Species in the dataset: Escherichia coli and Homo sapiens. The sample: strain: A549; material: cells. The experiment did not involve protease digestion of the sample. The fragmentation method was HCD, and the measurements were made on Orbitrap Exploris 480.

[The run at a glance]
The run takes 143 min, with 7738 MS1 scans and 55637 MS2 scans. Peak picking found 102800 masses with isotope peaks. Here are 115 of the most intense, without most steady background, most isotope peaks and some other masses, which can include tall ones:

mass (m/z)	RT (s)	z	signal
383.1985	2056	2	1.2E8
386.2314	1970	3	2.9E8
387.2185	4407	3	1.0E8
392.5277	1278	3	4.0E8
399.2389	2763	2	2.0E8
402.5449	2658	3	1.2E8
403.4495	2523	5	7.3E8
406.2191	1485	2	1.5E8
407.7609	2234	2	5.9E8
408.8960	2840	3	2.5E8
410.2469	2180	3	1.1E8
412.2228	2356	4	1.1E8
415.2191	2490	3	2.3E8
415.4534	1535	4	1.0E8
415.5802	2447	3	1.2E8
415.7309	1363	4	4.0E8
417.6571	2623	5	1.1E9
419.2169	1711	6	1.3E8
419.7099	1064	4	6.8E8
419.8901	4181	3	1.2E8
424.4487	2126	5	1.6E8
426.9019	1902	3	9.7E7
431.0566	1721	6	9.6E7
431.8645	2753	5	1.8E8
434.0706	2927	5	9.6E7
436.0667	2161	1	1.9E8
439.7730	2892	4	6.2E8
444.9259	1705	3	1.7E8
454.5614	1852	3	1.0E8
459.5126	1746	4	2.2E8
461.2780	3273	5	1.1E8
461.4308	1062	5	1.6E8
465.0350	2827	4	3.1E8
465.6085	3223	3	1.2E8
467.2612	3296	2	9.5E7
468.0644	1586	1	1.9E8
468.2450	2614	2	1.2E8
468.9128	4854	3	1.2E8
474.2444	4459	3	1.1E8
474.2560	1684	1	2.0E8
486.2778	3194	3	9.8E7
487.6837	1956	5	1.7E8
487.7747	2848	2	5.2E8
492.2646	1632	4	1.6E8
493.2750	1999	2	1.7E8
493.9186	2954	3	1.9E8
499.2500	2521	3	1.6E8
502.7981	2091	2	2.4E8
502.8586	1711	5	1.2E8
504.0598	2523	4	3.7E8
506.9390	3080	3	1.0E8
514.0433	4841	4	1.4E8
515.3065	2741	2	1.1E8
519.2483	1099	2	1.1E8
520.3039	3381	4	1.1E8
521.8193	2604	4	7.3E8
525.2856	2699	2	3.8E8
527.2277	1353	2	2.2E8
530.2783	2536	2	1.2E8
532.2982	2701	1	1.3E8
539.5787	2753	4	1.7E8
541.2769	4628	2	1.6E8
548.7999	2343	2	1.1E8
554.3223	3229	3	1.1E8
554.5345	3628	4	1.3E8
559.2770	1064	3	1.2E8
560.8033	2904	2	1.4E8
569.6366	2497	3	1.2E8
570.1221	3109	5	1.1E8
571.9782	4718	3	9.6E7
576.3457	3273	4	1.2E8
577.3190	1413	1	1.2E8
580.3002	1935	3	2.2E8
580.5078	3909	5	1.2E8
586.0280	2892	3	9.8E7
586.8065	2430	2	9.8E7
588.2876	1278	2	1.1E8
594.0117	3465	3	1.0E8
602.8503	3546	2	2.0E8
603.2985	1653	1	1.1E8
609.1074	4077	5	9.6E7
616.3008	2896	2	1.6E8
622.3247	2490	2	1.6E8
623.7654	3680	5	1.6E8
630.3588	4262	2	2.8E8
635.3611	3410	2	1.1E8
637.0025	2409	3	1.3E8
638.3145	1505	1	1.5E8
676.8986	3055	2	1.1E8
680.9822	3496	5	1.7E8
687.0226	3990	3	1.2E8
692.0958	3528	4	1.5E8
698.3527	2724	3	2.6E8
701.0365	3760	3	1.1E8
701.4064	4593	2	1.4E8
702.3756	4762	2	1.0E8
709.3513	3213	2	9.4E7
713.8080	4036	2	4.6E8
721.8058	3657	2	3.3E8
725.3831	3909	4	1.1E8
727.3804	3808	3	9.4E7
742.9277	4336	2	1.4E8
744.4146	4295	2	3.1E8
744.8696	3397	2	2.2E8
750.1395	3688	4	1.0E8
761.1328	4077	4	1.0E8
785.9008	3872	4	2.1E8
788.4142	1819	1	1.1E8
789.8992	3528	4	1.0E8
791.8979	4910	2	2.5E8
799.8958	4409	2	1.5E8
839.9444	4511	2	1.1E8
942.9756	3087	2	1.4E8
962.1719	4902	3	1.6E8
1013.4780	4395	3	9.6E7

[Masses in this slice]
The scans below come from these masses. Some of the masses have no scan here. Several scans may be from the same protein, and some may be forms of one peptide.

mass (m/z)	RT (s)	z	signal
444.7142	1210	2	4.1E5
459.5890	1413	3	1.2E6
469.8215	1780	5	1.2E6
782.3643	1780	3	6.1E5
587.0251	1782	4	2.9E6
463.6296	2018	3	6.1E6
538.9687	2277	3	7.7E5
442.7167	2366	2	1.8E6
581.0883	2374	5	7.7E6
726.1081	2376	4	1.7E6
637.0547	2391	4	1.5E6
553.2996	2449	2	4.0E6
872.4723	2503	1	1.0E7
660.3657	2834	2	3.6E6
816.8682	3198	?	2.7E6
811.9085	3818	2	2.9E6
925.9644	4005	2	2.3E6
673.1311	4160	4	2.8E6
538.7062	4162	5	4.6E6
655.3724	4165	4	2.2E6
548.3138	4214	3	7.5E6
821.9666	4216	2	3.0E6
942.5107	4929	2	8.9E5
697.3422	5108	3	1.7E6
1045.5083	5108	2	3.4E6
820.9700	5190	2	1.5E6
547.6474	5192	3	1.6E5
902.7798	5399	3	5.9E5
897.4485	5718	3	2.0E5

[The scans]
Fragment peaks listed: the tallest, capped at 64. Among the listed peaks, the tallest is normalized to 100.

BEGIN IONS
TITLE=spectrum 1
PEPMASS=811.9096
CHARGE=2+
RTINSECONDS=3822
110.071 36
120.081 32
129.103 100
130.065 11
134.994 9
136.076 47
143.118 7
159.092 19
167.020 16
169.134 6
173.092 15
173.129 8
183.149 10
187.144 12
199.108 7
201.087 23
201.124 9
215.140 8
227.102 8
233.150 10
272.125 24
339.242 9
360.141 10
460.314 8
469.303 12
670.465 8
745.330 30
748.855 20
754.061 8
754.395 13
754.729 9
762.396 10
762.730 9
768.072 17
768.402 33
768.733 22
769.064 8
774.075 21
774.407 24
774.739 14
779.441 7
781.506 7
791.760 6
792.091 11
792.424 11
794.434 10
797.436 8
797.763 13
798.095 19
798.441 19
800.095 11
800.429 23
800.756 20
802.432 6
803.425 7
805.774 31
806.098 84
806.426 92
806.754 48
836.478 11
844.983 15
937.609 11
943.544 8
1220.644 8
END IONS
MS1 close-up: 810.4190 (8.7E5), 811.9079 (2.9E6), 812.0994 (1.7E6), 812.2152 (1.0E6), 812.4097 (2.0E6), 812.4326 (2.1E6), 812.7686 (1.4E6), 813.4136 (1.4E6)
ID: AEAMNYEGSPIKVTL
P(correct): 90%
Other contenders: none close
Matched peaks: {"233.150": "y2+", "460.314": "y4+", "943.544": "y9+", "1220.644": "y11+", "201.087": "b2+", "272.125": "b3+", "215.140": "y2-H2O+", "173.092": "a2+", "136.076": "imm Y"}

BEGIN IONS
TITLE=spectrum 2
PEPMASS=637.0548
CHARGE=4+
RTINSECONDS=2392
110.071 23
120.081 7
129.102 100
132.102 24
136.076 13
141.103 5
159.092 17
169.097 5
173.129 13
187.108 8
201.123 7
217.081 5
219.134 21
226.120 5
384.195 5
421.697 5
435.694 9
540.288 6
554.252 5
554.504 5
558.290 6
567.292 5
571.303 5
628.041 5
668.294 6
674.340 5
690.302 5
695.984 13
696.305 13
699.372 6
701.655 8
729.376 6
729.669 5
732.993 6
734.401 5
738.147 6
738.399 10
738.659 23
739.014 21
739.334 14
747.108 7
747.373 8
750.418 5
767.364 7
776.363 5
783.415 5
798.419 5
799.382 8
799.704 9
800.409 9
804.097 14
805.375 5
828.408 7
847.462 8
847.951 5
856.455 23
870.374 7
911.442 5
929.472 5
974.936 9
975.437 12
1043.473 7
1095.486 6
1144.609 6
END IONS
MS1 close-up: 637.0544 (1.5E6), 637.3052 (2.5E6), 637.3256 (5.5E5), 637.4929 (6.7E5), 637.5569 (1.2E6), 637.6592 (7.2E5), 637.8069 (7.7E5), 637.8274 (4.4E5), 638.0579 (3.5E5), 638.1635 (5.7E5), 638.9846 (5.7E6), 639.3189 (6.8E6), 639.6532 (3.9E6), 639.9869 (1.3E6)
ID: KADKDYHFKVDNDENEHQLSL
P(correct): 90%
Other contenders: none close
Matched peaks: {"132.102": "y1+", "219.134": "y2+", "701.655": "y17+++", "558.290": "b5+", "567.292": "b9++", "674.340": "b11++", "974.936": "b16++", "1043.473": "b17++", "695.984": "b17+++", "738.659": "b18+++", "776.363": "b19+++", "805.375": "b20+++", "201.123": "y2-H2O+", "110.071": "imm H", "120.081": "imm F", "136.076": "imm Y", "975.437": "b16++ iso1"}

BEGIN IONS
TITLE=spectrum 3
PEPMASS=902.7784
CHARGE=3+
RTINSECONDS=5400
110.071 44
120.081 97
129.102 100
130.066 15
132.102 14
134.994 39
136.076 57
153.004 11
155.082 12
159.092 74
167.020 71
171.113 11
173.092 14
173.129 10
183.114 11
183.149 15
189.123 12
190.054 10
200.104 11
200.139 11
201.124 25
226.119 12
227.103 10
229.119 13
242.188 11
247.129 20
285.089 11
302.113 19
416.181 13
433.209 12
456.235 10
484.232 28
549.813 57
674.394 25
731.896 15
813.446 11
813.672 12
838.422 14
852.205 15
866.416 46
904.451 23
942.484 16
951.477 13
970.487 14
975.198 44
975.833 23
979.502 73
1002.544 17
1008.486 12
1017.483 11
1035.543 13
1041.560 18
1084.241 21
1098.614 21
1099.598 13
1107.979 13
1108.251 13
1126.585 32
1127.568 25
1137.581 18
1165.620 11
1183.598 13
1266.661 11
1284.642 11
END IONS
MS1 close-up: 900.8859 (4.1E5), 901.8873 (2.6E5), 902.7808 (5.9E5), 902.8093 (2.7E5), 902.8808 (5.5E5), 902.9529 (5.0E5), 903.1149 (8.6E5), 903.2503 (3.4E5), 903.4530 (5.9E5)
ID: AQFHPDGLIFGTGTM(+15.99)DSQIKIWDL
P(correct): 99%
Other contenders: none close
Matched peaks: {"132.102": "y1+", "247.129": "y2+", "433.209": "y3+", "674.394": "y5+", "200.104": "b2+", "484.232": "b4+", "866.416": "b8+", "979.502": "b9+", "1126.585": "b10+", "1183.598": "b11+", "1284.642": "b12+", "1137.581": "b21++", "229.119": "y2-H2O+", "1099.598": "y9-H2O+", "456.235": "a4+", "838.422": "a8+", "110.071": "imm H", "120.081": "imm F", "159.092": "imm W"}

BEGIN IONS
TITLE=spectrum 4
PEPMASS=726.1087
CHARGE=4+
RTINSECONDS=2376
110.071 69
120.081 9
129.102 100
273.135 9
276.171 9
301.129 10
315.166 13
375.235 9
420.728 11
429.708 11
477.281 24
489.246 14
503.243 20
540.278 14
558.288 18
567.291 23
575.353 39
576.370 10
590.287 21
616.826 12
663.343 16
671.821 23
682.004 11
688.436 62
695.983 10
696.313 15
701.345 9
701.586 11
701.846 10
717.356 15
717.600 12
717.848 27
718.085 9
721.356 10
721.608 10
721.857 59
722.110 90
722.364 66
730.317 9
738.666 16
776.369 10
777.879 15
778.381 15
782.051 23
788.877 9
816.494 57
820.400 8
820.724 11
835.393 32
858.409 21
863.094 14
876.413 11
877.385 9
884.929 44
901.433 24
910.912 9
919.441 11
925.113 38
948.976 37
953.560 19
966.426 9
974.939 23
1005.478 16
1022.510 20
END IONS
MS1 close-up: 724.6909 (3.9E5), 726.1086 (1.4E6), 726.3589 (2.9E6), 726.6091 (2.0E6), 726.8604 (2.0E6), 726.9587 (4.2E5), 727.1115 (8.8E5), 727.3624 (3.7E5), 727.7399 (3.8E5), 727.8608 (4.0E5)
Compared with scan 2, this peptide measures about 356.22 Da heavier. Shared peaks include scan 2's b5+, b9++, b16++, b17+++, b18+++ and b19+++. Moved by the same mass, divided by the ion's charge: scan 2's y2+ to 575.353 (y5+ here), y17+++ to 820.400 (y20+++ here).
ID: KADKDYHFKVDNDENEHQLSLRTV
P(correct): 99%
Other contenders: none close
Matched peaks: {"375.235": "y3+", "575.353": "y5+", "688.436": "y6+", "816.494": "y7+", "953.560": "y8+", "477.281": "y8++", "663.343": "y11++", "777.879": "y13++", "835.393": "y14++", "884.929": "y15++", "590.287": "y15+++", "948.976": "y16++", "1022.510": "y17++", "682.004": "y17+++", "782.051": "y19+++", "820.400": "y20+++", "863.094": "y21+++", "901.433": "y22+++", "925.113": "y23+++", "315.166": "b3+", "558.288": "b5+", "721.356": "b6+", "858.409": "b7+", "429.708": "b7++", "1005.478": "b8+", "503.243": "b8++", "567.291": "b9++", "616.826": "b10++", "788.877": "b13++", "974.939": "b16++", "695.983": "b17+++", "738.666": "b18+++", "776.369": "b19+++", "876.413": "y15-NH3++", "540.278": "b5-H2O+", "722.364": "b12-H2O++", "966.426": "b16-NH3++", "721.608": "parent-H2O++++", "721.857": "parent-NH3++++", "273.135": "int YH-CO", "276.171": "int FK", "301.129": "int YH", "110.071": "imm H", "120.081": "imm F", "696.313": "b17+++ iso1", "722.110": "parent-NH3++++ iso1", "778.381": "y13++ iso1"}

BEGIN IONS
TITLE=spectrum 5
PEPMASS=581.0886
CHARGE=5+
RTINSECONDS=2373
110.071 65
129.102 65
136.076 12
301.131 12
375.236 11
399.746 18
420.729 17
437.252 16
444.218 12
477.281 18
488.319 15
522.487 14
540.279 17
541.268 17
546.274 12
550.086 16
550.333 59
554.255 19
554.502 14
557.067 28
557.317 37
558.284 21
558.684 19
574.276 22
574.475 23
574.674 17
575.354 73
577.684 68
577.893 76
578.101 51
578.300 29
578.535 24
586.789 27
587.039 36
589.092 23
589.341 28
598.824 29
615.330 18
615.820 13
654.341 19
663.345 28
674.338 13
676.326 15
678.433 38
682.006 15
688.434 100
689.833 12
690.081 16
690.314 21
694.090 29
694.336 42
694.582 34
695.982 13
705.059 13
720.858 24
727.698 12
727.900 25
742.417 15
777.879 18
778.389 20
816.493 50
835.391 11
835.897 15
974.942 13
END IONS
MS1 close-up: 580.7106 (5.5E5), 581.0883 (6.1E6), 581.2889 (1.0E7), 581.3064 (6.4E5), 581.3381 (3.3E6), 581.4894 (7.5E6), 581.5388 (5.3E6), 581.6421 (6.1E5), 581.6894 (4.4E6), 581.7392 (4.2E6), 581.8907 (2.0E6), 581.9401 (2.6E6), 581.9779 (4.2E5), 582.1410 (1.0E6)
Same neutral mass as scan 4, at another charge and at about the same time. Recurring here: scan 4's y5+, y6+, y7+, y8++, y11++, y13++, y14++ and y17+++.
ID: KADKDYHFKVDNDENEHQLSLRTV
P(correct): 99%
Other contenders: none close
Matched peaks: {"375.236": "y3+", "488.319": "y4+", "575.354": "y5+", "688.434": "y6+", "816.493": "y7+", "477.281": "y8++", "598.824": "y10++", "663.345": "y11++", "720.858": "y12++", "777.879": "y13++", "835.391": "y14++", "682.006": "y17+++", "727.698": "y18+++", "558.284": "b5+", "674.338": "b11++", "974.942": "b16++", "695.982": "b17+++", "399.746": "y7-H2O++", "654.341": "y11-H2O++", "540.279": "b5-H2O+", "541.268": "b5-NH3+", "577.684": "parent-NH3^5", "110.071": "imm H", "136.076": "imm Y", "835.897": "y14++ iso1"}

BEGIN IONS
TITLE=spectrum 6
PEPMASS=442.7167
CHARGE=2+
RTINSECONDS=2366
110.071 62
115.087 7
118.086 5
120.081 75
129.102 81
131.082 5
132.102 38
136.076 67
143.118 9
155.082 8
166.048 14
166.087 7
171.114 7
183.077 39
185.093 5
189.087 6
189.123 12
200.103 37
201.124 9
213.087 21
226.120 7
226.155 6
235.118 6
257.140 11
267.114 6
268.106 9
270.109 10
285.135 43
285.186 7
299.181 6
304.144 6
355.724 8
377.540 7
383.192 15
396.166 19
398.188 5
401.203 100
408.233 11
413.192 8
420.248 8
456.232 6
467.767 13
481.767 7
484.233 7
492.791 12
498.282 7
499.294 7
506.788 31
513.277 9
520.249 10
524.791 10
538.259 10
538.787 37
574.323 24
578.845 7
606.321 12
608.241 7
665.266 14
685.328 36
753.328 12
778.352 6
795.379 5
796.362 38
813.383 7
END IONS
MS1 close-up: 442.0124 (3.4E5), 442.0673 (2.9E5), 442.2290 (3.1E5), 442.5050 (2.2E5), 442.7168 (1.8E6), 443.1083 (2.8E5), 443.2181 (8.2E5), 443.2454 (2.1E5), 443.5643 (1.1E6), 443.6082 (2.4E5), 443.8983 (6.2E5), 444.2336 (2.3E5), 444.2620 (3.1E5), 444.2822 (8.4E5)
Against scan 3, this peptide measures about 1821.89 Da lighter. The peaks in common include scan 3's b2+, b4+ and y1+.
ID: AQFHPDGL
P(correct): 99%
Other contenders: none close
Matched peaks: {"132.102": "y1+", "189.123": "y2+", "304.144": "y3+", "401.203": "y4+", "538.259": "y5+", "685.328": "y6+", "813.383": "y7+", "200.103": "b2+", "484.233": "b4+", "753.328": "b7+", "171.114": "y2-H2O+", "383.192": "y4-H2O+", "520.249": "y5-H2O+", "795.379": "y7-H2O+", "796.362": "y7-NH3+", "398.188": "y7-H2O++", "183.077": "b2-NH3+", "456.232": "a4+", "185.093": "int PD-CO", "213.087": "int PD", "235.118": "int HP", "257.140": "int FH-CO", "270.109": "int PDG", "285.135": "int FH", "413.192": "int QFH", "110.071": "imm H", "120.081": "imm F"}

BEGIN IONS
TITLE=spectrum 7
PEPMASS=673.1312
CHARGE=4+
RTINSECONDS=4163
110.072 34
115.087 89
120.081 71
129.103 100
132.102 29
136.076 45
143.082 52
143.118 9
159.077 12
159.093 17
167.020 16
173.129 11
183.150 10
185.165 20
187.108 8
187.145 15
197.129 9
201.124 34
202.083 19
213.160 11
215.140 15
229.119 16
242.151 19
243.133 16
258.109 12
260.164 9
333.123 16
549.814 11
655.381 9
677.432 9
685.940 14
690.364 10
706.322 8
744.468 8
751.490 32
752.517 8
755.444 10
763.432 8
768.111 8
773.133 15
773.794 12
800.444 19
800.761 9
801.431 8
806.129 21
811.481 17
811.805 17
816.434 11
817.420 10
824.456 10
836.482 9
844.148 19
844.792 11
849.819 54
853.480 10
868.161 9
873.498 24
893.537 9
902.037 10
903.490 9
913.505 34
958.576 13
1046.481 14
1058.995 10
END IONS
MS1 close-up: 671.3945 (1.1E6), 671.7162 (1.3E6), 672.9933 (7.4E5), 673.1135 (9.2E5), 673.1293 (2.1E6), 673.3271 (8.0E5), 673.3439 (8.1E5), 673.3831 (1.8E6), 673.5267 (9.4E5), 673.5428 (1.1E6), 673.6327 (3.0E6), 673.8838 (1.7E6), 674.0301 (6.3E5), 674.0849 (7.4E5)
ID: AADDSSVKLWDLRKLKNFKTLQL
P(correct): 90%
Other contenders: none close
Matched peaks: {"132.102": "y1+", "260.164": "y2+", "751.490": "y12++", "902.037": "y14++", "958.576": "y15++", "773.133": "y19+++", "811.481": "y20+++", "849.819": "y21+++", "873.498": "y22+++", "143.082": "b2+", "258.109": "b3+", "853.480": "b22+++", "242.151": "y2-H2O+", "243.133": "y2-NH3+", "685.940": "y11-H2O++", "893.537": "y14-NH3++", "115.087": "a2+", "120.081": "imm F", "159.093": "imm W"}

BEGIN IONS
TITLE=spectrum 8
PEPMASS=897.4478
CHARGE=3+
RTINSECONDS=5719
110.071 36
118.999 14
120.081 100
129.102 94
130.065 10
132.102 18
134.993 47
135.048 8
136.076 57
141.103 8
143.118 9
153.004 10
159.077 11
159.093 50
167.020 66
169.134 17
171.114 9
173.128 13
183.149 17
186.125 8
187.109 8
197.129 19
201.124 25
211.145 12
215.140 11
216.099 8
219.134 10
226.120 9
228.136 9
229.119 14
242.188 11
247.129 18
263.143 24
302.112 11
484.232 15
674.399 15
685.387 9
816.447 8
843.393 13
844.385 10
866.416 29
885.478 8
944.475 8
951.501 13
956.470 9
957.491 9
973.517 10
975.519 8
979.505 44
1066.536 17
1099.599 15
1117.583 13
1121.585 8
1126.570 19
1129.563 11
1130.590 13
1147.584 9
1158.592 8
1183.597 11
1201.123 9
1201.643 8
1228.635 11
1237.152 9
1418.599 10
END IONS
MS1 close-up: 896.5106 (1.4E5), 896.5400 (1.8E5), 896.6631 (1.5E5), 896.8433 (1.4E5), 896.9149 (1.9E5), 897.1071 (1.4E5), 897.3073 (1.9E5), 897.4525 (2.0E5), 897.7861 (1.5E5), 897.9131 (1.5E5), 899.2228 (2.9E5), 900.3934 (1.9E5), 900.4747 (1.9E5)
Against scan 3, the neutral mass is about 15.99 Da lighter. Shared peaks include scan 3's b4+, b8+, b9+, b10+, b11+, y1+, y2+ and y5+. Shifted by that mass, divided by the ion's charge: that scan's b21++ to 1129.563.
ID: AQFHPDGLIFGTGTMDSQIKIWDL
P(correct): 90%
Other contenders: none close
Matched peaks: {"132.102": "y1+", "247.129": "y2+", "674.399": "y5+", "1117.583": "y9+", "484.232": "b4+", "866.416": "b8+", "979.505": "b9+", "1126.570": "b10+", "1183.597": "b11+", "1129.563": "b21++", "229.119": "y2-H2O+", "1099.599": "y9-H2O+", "951.501": "a9+", "216.099": "int GTG", "110.071": "imm H", "120.081": "imm F", "159.093": "imm W"}

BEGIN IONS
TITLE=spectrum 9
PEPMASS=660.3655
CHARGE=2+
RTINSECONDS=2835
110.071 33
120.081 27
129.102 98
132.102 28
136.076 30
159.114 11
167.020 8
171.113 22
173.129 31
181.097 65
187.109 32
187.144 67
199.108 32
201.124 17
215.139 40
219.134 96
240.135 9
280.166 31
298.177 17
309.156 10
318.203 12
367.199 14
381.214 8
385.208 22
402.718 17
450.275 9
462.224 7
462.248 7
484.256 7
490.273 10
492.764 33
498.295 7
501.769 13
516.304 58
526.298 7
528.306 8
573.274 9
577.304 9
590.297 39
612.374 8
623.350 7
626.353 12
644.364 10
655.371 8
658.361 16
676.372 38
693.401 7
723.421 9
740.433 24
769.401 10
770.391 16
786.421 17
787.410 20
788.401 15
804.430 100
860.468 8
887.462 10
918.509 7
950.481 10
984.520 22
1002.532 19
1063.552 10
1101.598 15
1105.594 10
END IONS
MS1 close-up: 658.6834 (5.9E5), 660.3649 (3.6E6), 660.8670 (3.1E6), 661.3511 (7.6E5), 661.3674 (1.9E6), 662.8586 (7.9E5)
ID: TLKM(+15.99)SVQPTVSL
P(correct): 99%
Other contenders: none close
Matched peaks: {"132.102": "y1+", "219.134": "y2+", "318.203": "y3+", "516.304": "y5+", "644.364": "y6+", "1105.594": "y10+", "215.139": "b2+", "490.273": "b4+", "577.304": "b5+", "676.372": "b6+", "804.430": "b7+", "402.718": "b7++", "1002.532": "b9+", "501.769": "b9++", "1101.598": "b10+", "201.124": "y2-H2O+", "498.295": "y5-H2O+", "626.353": "y6-H2O+", "612.374": "b6-CH4SO+", "658.361": "b6-H2O+", "740.433": "b7-CH4SO+", "786.421": "b7-H2O+", "787.410": "b7-NH3+", "984.520": "b9-H2O+", "492.764": "b9-H2O++", "187.144": "a2+", "159.114": "int SV-CO", "171.113": "int PT-CO", "181.097": "int PT-H2O", "187.109": "int SV", "199.108": "int PT", "280.166": "int PTV-H2O", "298.177": "int PTV", "385.208": "int PTVS"}

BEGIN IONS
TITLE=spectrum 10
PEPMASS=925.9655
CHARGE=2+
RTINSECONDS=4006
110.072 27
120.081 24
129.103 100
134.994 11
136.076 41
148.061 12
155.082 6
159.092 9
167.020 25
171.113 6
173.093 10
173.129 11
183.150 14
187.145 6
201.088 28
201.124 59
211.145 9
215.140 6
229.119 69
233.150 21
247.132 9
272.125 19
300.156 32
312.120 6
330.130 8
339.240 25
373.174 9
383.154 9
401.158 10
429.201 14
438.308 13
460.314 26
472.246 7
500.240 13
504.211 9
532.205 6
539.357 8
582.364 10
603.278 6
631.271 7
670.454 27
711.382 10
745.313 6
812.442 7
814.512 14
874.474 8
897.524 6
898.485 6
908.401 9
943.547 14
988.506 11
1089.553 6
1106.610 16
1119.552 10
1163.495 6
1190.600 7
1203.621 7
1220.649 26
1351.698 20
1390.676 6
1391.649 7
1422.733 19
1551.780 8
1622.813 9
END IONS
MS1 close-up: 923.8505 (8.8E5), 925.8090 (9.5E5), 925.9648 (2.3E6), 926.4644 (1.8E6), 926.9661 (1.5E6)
Against scan 1, the neutral mass is about 228.11 Da heavier. The peaks in common include scan 1's y2+, y4+, y9+ and y11+. Shifted by that mass: that scan's b2+ to 429.201 (b4+ here), b3+ to 500.240 (b5+ here).
ID: VEAEAMNYEGSPIKVTL
P(correct): 99%
Other contenders: none close
Matched peaks: {"233.150": "y2+", "460.314": "y4+", "670.454": "y6+", "814.512": "y8+", "943.547": "y9+", "1106.610": "y10+", "1220.649": "y11+", "1351.698": "y12+", "1422.733": "y13+", "1551.780": "y14+", "1622.813": "y15+", "229.119": "b2+", "300.156": "b3+", "429.201": "b4+", "500.240": "b5+", "631.271": "b6+", "745.313": "b7+", "215.140": "y2-H2O+", "1203.621": "y11-NH3+", "201.124": "a2+", "603.278": "a6+", "173.093": "int EA-CO", "183.150": "int PI-CO", "201.088": "int EA", "211.145": "int PI", "272.125": "int AEA", "312.120": "int EAE-H2O", "330.130": "int EAE", "339.240": "int PIK", "438.308": "int PIKV", "539.357": "int PIKVT", "136.076": "imm Y"}

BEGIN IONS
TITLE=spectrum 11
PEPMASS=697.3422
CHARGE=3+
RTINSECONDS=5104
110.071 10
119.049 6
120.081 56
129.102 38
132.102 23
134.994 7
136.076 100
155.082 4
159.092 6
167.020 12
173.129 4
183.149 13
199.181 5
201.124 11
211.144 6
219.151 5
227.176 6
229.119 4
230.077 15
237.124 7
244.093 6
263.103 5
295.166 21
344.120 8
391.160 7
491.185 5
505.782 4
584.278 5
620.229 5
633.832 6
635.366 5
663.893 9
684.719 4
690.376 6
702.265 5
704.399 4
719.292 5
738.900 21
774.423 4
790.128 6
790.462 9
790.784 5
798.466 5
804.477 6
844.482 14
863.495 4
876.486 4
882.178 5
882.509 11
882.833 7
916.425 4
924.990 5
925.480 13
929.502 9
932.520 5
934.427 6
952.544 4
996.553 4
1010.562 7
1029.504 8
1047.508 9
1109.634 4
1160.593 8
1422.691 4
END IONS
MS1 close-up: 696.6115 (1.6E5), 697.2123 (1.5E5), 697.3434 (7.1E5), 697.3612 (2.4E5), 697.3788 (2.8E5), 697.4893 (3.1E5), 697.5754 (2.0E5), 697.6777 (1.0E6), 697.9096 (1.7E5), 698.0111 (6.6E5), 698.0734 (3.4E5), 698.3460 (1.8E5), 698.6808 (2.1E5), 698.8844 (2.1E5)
ID: DNNFEVKSLIFDQSGTYL
P(correct): 99%
Other contenders: none close
Matched peaks: {"132.102": "y1+", "295.166": "y2+", "230.077": "b2+", "344.120": "b3+", "491.185": "b4+", "620.229": "b5+", "719.292": "b6+", "934.427": "b8+", "1047.508": "b9+", "1160.593": "b10+", "1422.691": "b12+", "702.265": "b6-NH3+", "916.425": "b8-H2O+", "1029.504": "b9-H2O+", "173.129": "int SL-CO", "199.181": "int LI-CO", "201.124": "int SL", "227.176": "int LI", "229.119": "int EV", "244.093": "int DQ", "263.103": "int FD", "391.160": "int NFE", "120.081": "imm F", "136.076": "imm Y"}

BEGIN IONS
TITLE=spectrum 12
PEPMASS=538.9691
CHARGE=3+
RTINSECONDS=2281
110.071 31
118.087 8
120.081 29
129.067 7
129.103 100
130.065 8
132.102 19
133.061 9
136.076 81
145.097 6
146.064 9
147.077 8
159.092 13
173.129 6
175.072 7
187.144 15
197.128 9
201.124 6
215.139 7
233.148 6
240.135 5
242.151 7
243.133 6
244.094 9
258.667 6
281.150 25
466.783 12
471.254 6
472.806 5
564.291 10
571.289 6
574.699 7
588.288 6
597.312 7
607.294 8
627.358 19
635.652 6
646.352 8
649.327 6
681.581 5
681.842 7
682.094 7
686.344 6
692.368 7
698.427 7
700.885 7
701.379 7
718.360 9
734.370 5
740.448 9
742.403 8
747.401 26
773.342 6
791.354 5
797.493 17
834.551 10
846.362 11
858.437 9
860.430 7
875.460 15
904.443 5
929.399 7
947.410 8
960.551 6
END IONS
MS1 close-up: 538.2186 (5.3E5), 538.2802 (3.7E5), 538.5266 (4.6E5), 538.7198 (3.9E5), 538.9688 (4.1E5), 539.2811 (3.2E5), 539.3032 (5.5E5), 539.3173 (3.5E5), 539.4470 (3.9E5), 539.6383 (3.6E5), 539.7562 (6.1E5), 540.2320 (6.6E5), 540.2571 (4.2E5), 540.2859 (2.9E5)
ID: TLRQQLQTTRQEL
P(correct): 98%
Other contenders: none close
Matched peaks: {"132.102": "y1+", "646.352": "y5+", "747.401": "y6+", "875.460": "y7+", "700.885": "y11++", "215.139": "b2+", "627.358": "b5+", "740.448": "b6+", "742.403": "b12++", "243.133": "y2-H2O+", "858.437": "y7-NH3+", "692.368": "y11-NH3++", "197.128": "b2-H2O+", "187.144": "a2+"}
Another precursor seems to contribute: DQKVKVVYV (2+, m/z 539.32): y1+ 118.087, b2+ 244.094, y2+ 281.150, b4+ 471.254, b7+ 797.493, y7+ 834.551, b8+ 960.551

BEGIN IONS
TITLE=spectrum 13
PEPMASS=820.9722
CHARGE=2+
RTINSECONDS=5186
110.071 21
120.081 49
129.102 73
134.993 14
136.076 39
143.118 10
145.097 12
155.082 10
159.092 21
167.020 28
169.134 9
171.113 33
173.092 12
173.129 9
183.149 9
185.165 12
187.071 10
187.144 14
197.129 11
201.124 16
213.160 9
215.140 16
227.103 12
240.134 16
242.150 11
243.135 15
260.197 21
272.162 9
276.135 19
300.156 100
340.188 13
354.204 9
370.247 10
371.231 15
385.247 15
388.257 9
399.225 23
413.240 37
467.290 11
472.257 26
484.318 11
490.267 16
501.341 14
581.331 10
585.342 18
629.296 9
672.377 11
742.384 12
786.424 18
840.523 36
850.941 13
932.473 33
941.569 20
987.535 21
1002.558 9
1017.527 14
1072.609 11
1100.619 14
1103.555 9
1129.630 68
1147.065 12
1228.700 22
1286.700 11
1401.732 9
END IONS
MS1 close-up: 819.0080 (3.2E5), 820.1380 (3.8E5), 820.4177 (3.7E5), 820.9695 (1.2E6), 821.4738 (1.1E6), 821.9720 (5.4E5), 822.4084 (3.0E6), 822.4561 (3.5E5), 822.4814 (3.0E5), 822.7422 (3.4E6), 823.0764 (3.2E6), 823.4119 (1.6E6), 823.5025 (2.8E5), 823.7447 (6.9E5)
ID: LGELVGMTPEIIQKL
P(correct): 99%
Other contenders: none close
Matched peaks: {"260.197": "y2+", "388.257": "y3+", "501.341": "y4+", "840.523": "y7+", "941.569": "y8+", "1072.609": "y9+", "1129.630": "y10+", "1228.700": "y11+", "171.113": "b2+", "300.156": "b3+", "413.240": "b4+", "370.247": "y3-H2O+", "371.231": "y3-NH3+", "484.318": "y4-NH3+", "143.118": "a2+", "272.162": "a3+", "385.247": "a4+", "340.188": "int PEI", "399.225": "int GELV", "581.331": "int PEIIQ"}

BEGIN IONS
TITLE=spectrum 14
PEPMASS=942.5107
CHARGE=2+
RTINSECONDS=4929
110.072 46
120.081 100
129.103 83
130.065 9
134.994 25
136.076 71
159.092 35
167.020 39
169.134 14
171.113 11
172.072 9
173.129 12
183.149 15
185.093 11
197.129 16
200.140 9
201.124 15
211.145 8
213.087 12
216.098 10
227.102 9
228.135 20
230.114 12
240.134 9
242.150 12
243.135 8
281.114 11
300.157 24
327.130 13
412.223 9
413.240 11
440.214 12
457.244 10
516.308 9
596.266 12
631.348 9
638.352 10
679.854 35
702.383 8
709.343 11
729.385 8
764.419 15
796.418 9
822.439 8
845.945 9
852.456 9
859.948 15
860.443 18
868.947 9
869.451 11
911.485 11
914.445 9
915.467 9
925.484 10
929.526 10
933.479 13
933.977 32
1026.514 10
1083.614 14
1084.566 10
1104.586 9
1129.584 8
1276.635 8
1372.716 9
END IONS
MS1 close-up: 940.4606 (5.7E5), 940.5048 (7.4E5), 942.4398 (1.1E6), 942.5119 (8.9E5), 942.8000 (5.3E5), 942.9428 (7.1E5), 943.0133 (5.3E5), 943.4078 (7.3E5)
Compared with scan 13, this peptide measures about 243.08 Da heavier. The peaks in common include scan 13's b2+, b3+ and b4+. Moved by the same mass: scan 13's y3+ to 631.348 (y5+ here), y7+ to 1083.614 (y9+ here), y10+ to 1372.716 (y12+ here).
ID: LGELVGMTPEIIQKLQD
P(correct): 90%
Other contenders: none close
Matched peaks: {"631.348": "y5+", "1083.614": "y9+", "1372.716": "y12+", "171.113": "b2+", "300.157": "b3+", "413.240": "b4+"}

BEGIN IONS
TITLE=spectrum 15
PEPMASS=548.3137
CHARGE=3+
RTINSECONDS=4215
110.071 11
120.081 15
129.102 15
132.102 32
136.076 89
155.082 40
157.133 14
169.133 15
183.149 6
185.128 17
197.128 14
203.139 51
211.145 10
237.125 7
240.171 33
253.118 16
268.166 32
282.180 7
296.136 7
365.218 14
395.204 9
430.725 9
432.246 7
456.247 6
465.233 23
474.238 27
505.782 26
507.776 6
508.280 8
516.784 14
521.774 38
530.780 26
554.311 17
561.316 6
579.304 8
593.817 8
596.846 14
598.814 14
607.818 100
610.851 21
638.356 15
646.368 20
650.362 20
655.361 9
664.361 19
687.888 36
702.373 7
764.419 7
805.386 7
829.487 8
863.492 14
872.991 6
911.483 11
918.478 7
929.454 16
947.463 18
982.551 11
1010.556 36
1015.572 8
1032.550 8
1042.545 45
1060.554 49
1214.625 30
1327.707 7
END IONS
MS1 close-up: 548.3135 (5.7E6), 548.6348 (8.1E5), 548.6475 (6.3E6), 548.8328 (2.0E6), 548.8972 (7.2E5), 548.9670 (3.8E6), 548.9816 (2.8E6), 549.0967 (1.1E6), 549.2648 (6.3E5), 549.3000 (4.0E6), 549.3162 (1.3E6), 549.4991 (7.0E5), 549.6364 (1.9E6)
ID: ASHVGLHSASIPGILAL
P(correct): 99%
Other contenders: none close
Matched peaks: {"132.102": "y1+", "203.139": "y2+", "296.136": "b3+", "395.204": "b4+", "702.373": "b7+", "430.725": "b9++", "947.463": "b10+", "474.238": "b10++", "1060.554": "b11+", "530.780": "b11++", "579.304": "b12++", "1214.625": "b13+", "607.818": "b13++", "1327.707": "b14+", "664.361": "b14++", "185.128": "y2-H2O+", "929.454": "b10-H2O+", "465.233": "b10-H2O++", "1042.545": "b11-H2O+", "521.774": "b11-H2O++", "598.814": "b13-H2O++", "655.361": "b14-H2O++", "155.082": "int PG", "183.149": "int IP-CO", "211.145": "int IP", "268.166": "int IPG", "110.071": "imm H"}

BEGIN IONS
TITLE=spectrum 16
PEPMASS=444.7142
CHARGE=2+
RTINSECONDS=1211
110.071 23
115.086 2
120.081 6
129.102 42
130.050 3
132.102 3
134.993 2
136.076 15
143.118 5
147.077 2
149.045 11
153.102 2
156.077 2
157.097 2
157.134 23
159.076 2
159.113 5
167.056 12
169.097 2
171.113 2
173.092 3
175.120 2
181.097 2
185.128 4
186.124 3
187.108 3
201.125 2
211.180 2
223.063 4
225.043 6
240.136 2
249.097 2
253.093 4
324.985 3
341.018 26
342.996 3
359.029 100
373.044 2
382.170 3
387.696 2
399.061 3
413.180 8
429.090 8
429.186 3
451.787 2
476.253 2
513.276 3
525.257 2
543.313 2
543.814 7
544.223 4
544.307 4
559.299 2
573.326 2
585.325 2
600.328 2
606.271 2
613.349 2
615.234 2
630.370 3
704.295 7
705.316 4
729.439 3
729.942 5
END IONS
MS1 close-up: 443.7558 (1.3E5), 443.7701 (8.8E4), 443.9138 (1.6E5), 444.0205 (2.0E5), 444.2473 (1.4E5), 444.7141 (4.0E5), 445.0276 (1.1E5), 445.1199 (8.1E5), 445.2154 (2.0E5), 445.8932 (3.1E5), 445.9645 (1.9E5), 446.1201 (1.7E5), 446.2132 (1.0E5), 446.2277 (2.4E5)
ID: ALYQHDAA
P(correct): 50%
Other contenders: none close
Matched peaks: {"413.180": "y4+", "704.295": "y6+", "185.128": "b2+", "476.253": "b4+", "157.134": "a2+", "110.071": "imm H", "136.076": "imm Y"}

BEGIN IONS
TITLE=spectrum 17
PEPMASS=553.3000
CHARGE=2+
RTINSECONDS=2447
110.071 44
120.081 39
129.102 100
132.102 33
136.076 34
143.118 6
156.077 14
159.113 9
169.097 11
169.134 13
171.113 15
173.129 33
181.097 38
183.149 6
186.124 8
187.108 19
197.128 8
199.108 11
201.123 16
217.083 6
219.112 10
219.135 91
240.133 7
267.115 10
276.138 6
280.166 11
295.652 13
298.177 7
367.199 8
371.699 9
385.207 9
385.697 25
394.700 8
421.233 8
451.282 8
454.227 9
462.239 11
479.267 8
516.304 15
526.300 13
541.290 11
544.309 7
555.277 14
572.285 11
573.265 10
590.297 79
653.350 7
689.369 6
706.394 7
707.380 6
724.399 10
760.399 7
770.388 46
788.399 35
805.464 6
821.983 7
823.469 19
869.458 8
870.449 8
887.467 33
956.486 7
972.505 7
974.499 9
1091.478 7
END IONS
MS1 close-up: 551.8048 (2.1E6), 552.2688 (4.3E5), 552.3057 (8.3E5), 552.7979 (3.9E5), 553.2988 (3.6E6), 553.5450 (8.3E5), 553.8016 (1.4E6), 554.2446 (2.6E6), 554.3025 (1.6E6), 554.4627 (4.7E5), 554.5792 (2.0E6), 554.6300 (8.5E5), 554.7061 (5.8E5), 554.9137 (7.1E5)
Relative to scan 9, this peptide measures about 214.13 Da lighter. Shared peaks include scan 9's y1+, y2+ and y5+. Shifted by that mass, divided by the ion's charge: that scan's b4+ to 276.138 (b2+ here), b6+ to 462.239 (b4+ here), b7+ to 590.297 (b5+ here), b7++ to 295.652 (b5++ here), b9+ to 788.399 (b7+ here).
ID: KM(+15.99)SVQPTVSL
P(correct): 99%
Other contenders: none close
Matched peaks: {"132.102": "y1+", "219.135": "y2+", "516.304": "y5+", "276.138": "b2+", "462.239": "b4+", "590.297": "b5+", "295.652": "b5++", "788.399": "b7+", "394.700": "b7++", "887.467": "b8+", "974.499": "b9+", "201.123": "y2-H2O+", "526.300": "b5-CH4SO+", "572.285": "b5-H2O+", "724.399": "b7-CH4SO+", "770.388": "b7-H2O+", "385.697": "b7-H2O++", "823.469": "b8-CH4SO+", "869.458": "b8-H2O+", "956.486": "b9-H2O+", "760.399": "a7+", "159.113": "int SV-CO", "169.097": "int SV-H2O", "171.113": "int PT-CO", "181.097": "int PT-H2O", "187.108": "int SV", "199.108": "int PT", "280.166": "int PTV-H2O", "298.177": "int PTV", "385.207": "int PTVS"}

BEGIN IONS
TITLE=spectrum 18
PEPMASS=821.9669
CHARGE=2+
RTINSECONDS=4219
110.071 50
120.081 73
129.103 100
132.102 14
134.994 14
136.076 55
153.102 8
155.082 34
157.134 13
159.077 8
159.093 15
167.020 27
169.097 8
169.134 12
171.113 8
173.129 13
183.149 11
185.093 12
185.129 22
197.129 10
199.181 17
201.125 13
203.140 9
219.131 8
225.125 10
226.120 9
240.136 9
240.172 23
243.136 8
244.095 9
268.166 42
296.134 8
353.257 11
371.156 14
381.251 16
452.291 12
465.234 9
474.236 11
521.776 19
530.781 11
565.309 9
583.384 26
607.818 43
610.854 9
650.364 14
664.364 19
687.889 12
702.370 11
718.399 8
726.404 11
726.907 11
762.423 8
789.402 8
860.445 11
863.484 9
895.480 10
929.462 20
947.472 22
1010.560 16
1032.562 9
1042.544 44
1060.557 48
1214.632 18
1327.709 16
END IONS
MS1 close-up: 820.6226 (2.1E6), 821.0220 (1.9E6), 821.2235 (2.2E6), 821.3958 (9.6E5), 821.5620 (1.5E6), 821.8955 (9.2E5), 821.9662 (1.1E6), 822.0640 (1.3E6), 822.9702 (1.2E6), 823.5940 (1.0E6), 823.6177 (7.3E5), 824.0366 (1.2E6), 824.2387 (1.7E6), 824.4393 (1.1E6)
The same neutral mass as scan 15, in a different charge state and at about the same time. Recurring here: that scan's b11+, b11++, b13+, b13++, b14+, b14++, y1+ and y2+.
ID: ASHVGLHSASIPGILAL
P(correct): 99%
Other contenders: none close
Matched peaks: {"132.102": "y1+", "203.140": "y2+", "583.384": "y6+", "159.077": "b2+", "296.134": "b3+", "565.309": "b6+", "702.370": "b7+", "789.402": "b8+", "860.445": "b9+", "947.472": "b10+", "474.236": "b10++", "1060.557": "b11+", "530.781": "b11++", "1214.632": "b13+", "607.818": "b13++", "1327.709": "b14+", "664.364": "b14++", "185.129": "y2-H2O+", "929.462": "b10-H2O+", "465.234": "b10-H2O++", "1042.544": "b11-H2O+", "521.776": "b11-H2O++", "1032.562": "a11+", "268.166": "int IPG", "381.251": "int IPGI", "452.291": "int PGILA", "110.071": "imm H"}

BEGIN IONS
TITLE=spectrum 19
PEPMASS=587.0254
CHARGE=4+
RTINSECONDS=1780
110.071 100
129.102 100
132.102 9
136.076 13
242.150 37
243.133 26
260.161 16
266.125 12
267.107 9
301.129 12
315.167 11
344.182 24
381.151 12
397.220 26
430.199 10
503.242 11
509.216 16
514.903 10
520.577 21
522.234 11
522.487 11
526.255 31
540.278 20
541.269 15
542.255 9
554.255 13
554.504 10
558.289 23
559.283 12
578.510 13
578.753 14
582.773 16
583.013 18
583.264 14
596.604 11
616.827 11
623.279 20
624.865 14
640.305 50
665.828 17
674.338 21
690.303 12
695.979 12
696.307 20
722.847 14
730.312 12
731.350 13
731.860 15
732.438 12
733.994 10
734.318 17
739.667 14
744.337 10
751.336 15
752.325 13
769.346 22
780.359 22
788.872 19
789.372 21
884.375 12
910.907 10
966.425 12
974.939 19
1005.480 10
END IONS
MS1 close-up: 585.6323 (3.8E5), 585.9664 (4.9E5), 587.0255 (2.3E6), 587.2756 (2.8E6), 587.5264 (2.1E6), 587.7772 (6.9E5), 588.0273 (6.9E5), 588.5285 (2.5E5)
Compared with scan 2, this peptide measures about 200.12 Da lighter. Shared peaks include that scan's b5+, b11++, b16++, b17+++ and y1+.
ID: KADKDYHFKVDNDENEHQL
P(correct): 99%
Other contenders: none close
Matched peaks: {"132.102": "y1+", "260.161": "y2+", "397.220": "y3+", "640.305": "y5+", "769.346": "y6+", "884.375": "y7+", "744.337": "y12++", "542.255": "y13+++", "596.604": "y14+++", "739.667": "y18+++", "315.167": "b3+", "558.289": "b5+", "1005.480": "b8+", "503.242": "b8++", "616.827": "b10++", "674.338": "b11++", "788.872": "b13++", "974.939": "b16++", "695.979": "b17+++", "242.150": "y2-H2O+", "243.133": "y2-NH3+", "623.279": "y5-NH3+", "751.336": "y6-H2O+", "752.325": "y6-NH3+", "540.278": "b5-H2O+", "665.828": "b11-NH3++", "722.847": "b12-NH3++", "780.359": "b13-NH3++", "966.425": "b16-NH3++", "582.773": "parent-NH3++++", "266.125": "int HQ", "267.107": "int EH", "301.129": "int YH", "381.151": "int NEH", "110.071": "imm H", "136.076": "imm Y", "696.307": "b17+++ iso1", "789.372": "b13++ iso1"}

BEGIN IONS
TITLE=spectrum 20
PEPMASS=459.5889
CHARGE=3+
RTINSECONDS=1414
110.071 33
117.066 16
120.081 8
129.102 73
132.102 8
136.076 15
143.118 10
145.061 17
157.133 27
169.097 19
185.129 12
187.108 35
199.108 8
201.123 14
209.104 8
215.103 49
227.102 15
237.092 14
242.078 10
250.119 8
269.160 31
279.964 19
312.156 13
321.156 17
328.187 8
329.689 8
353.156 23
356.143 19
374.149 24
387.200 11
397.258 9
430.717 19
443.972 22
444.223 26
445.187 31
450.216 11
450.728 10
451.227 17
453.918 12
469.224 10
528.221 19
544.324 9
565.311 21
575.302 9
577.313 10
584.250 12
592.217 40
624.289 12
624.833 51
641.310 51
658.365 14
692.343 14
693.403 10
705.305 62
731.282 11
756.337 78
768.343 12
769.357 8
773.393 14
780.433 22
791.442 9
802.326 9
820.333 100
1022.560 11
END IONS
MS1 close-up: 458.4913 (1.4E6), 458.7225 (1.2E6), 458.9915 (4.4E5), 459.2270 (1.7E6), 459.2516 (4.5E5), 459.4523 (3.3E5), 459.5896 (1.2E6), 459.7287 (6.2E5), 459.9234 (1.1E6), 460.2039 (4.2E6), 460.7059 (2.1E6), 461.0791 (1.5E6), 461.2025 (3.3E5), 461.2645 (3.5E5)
ID: KPEELSKYRQV
P(correct): 90%
Other contenders: none close
Matched peaks: {"565.311": "y4+", "693.403": "y5+", "780.433": "y6+", "1022.560": "y8+", "624.833": "y10++", "169.097": "b3-H2O++", "453.918": "parent-NH3+++", "136.076": "imm Y"}

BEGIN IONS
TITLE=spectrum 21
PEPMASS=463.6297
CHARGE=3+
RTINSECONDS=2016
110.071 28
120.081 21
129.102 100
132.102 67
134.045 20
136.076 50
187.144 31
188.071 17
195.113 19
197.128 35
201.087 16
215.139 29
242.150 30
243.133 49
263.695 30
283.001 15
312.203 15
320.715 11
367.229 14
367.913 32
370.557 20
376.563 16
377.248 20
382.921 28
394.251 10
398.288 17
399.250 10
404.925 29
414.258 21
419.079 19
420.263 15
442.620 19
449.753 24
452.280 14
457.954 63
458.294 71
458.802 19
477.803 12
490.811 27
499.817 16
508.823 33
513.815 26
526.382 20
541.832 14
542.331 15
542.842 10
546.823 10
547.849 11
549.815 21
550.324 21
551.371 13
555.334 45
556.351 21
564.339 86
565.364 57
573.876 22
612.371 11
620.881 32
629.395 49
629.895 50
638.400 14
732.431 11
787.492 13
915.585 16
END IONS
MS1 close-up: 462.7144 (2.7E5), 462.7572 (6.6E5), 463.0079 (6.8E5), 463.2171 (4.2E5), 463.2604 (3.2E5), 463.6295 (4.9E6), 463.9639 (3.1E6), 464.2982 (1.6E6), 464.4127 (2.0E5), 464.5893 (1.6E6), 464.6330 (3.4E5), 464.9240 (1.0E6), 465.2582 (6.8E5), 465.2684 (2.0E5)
ID: RKLKNFKTLQL
P(correct): 99%
Other contenders: none close
Matched peaks: {"132.102": "y1+", "398.288": "b3+", "526.382": "b4+", "263.695": "b4++", "320.715": "b5++", "787.492": "b6+", "394.251": "b6++", "915.585": "b7+", "458.294": "b7++", "508.823": "b8++", "565.364": "b9++", "629.395": "b10++", "242.150": "y2-H2O+", "243.133": "y2-NH3+", "732.431": "y6-NH3+", "312.203": "b5-NH3++", "499.817": "b8-H2O++", "556.351": "b9-H2O++", "620.881": "b10-NH3++", "457.954": "parent-NH3+++", "120.081": "imm F", "629.895": "b10++ iso1"}

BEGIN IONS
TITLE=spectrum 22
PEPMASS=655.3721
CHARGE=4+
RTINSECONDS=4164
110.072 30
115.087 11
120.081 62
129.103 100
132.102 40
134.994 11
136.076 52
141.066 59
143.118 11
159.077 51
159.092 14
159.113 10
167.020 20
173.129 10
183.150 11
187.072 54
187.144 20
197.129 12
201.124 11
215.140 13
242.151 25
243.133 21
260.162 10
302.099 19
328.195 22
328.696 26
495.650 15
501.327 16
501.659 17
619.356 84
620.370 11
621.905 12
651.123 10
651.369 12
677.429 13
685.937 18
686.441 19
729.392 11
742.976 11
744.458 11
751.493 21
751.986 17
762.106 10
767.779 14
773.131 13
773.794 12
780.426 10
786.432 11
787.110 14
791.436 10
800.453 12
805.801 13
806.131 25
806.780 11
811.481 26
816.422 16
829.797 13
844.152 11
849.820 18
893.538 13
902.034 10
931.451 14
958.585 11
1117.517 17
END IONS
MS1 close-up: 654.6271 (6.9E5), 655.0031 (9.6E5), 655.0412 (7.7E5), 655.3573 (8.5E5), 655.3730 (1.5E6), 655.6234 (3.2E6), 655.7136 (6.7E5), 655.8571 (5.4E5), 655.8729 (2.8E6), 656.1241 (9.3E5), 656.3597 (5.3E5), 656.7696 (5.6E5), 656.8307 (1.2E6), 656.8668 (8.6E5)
Relative to scan 7, this peptide measures about 71.04 Da lighter. Recurring here: that scan's y1+, y2+, y12++, y14++, y15++, y19+++, y20+++ and y21+++. Moved by the same mass, divided by the ion's charge: that scan's b3+ to 187.072 (b2+ here), b22+++ to 829.797 (b21+++ here).
ID: ADDSSVKLWDLRKLKNFKTLQL
P(correct): 90%
Other contenders: none close
Matched peaks: {"132.102": "y1+", "260.162": "y2+", "751.493": "y12++", "501.327": "y12+++", "902.034": "y14++", "958.585": "y15++", "773.131": "y19+++", "811.481": "y20+++", "849.820": "y21+++", "187.072": "b2+", "302.099": "b3+", "816.422": "b8+", "1117.517": "b10+", "787.110": "b20+++", "829.797": "b21+++", "242.151": "y2-H2O+", "243.133": "y2-NH3+", "685.937": "y11-H2O++", "742.976": "y12-NH3++", "893.538": "y14-NH3++", "159.077": "a2+", "651.123": "parent-NH3++++", "120.081": "imm F", "159.092": "imm W", "501.659": "y12+++ iso1", "651.369": "parent-NH3++++ iso1", "686.441": "y11-H2O++ iso1"}

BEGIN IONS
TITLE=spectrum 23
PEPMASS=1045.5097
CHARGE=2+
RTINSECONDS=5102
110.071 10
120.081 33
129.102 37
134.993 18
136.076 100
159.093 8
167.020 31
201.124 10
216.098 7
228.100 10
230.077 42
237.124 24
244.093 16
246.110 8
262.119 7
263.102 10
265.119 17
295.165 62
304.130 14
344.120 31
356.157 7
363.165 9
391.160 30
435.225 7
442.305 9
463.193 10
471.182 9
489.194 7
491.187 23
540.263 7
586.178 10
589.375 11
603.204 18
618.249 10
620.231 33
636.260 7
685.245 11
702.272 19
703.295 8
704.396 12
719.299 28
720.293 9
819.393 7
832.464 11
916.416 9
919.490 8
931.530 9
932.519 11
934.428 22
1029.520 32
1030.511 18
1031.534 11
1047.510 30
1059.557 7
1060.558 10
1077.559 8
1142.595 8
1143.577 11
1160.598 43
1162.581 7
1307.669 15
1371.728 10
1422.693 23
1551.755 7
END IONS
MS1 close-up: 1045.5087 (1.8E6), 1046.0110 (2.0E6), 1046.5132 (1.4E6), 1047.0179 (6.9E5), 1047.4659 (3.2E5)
The same neutral mass as scan 11, in a different charge state and at about the same time. Shared peaks include that scan's b4+, b5+, b6+, b8+, b9+, b10+, b12+ and y2+.
ID: DNNFEVKSLIFDQSGTYL
P(correct): 99%
Other contenders: none close
Matched peaks: {"295.165": "y2+", "540.263": "y5+", "1371.728": "y12+", "230.077": "b2+", "344.120": "b3+", "491.187": "b4+", "620.231": "b5+", "719.299": "b6+", "934.428": "b8+", "1047.510": "b9+", "1160.598": "b10+", "1307.669": "b11+", "1422.693": "b12+", "819.393": "b14++", "435.225": "y4-H2O+", "603.204": "b5-NH3+", "702.272": "b6-NH3+", "916.416": "b8-H2O+", "1142.595": "b10-H2O+", "1143.577": "b10-NH3+", "463.193": "a4+", "201.124": "int SL", "216.098": "int QS", "228.100": "int SGT-H2O", "237.124": "int TY-CO", "244.093": "int DQ", "246.110": "int SGT", "262.119": "int NF", "263.102": "int FD", "265.119": "int TY", "391.160": "int NFE", "442.305": "int KSLI", "120.081": "imm F", "136.076": "imm Y"}

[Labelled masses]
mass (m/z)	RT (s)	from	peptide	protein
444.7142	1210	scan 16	ALYQHDAA (uncertain)	PRPF19, if the peptide is right
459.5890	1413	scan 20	KPEELSKYRQV	PRPF19
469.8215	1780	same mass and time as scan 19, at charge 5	KADKDYHFKVDNDENEHQL	NPM1
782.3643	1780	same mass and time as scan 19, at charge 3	KADKDYHFKVDNDENEHQL	NPM1
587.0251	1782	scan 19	KADKDYHFKVDNDENEHQL	NPM1
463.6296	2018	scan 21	RKLKNFKTLQL	PRPF19
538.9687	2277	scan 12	TLRQQLQTTRQEL	PRPF19
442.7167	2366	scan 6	AQFHPDGL	PRPF19
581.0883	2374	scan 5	KADKDYHFKVDNDENEHQLSLRTV	NPM1
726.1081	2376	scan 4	KADKDYHFKVDNDENEHQLSLRTV	NPM1
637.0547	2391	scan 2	KADKDYHFKVDNDENEHQLSL	NPM1
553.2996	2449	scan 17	KM(+15.99)SVQPTVSL	NPM1
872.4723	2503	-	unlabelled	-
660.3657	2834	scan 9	TLKM(+15.99)SVQPTVSL	NPM1
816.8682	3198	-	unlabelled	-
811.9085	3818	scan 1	AEAMNYEGSPIKVTL	NPM1
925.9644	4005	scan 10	VEAEAMNYEGSPIKVTL	NPM1
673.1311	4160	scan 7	AADDSSVKLWDLRKLKNFKTLQL	PRPF19
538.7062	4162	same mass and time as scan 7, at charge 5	AADDSSVKLWDLRKLKNFKTLQL	PRPF19
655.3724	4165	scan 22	ADDSSVKLWDLRKLKNFKTLQL	PRPF19
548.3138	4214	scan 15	ASHVGLHSASIPGILAL	PRPF19
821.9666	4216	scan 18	ASHVGLHSASIPGILAL	PRPF19
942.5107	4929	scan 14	LGELVGMTPEIIQKLQD	PRPF19
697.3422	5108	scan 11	DNNFEVKSLIFDQSGTYL	PRPF19
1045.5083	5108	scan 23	DNNFEVKSLIFDQSGTYL	PRPF19
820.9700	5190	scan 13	LGELVGMTPEIIQKL	PRPF19
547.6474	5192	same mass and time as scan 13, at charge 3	LGELVGMTPEIIQKL	PRPF19
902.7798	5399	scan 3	AQFHPDGLIFGTGTM(+15.99)DSQIKIWDL	PRPF19
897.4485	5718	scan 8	AQFHPDGLIFGTGTMDSQIKIWDL	PRPF19

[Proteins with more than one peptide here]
- Scans 1, 2, 4, 5, 9, 10, 17 and 19: 7 peptides of Nucleophosmin (NPM1, P06748). These scans cover residues 24-47, 60-76 and 78-89 of its 294 residues.
- Scans 3, 6, 7, 8, 11, 12, 13, 14, 15, 18, 20, 21, 22 and 23: 11 peptides of Pre-mRNA-processing factor 19 (PRPF19, Q9UMS4). These scans cover residues 91-103, 162-178, 200-227, 356-379 and 410-450 of its 504 residues. Scan 16 may belong here too.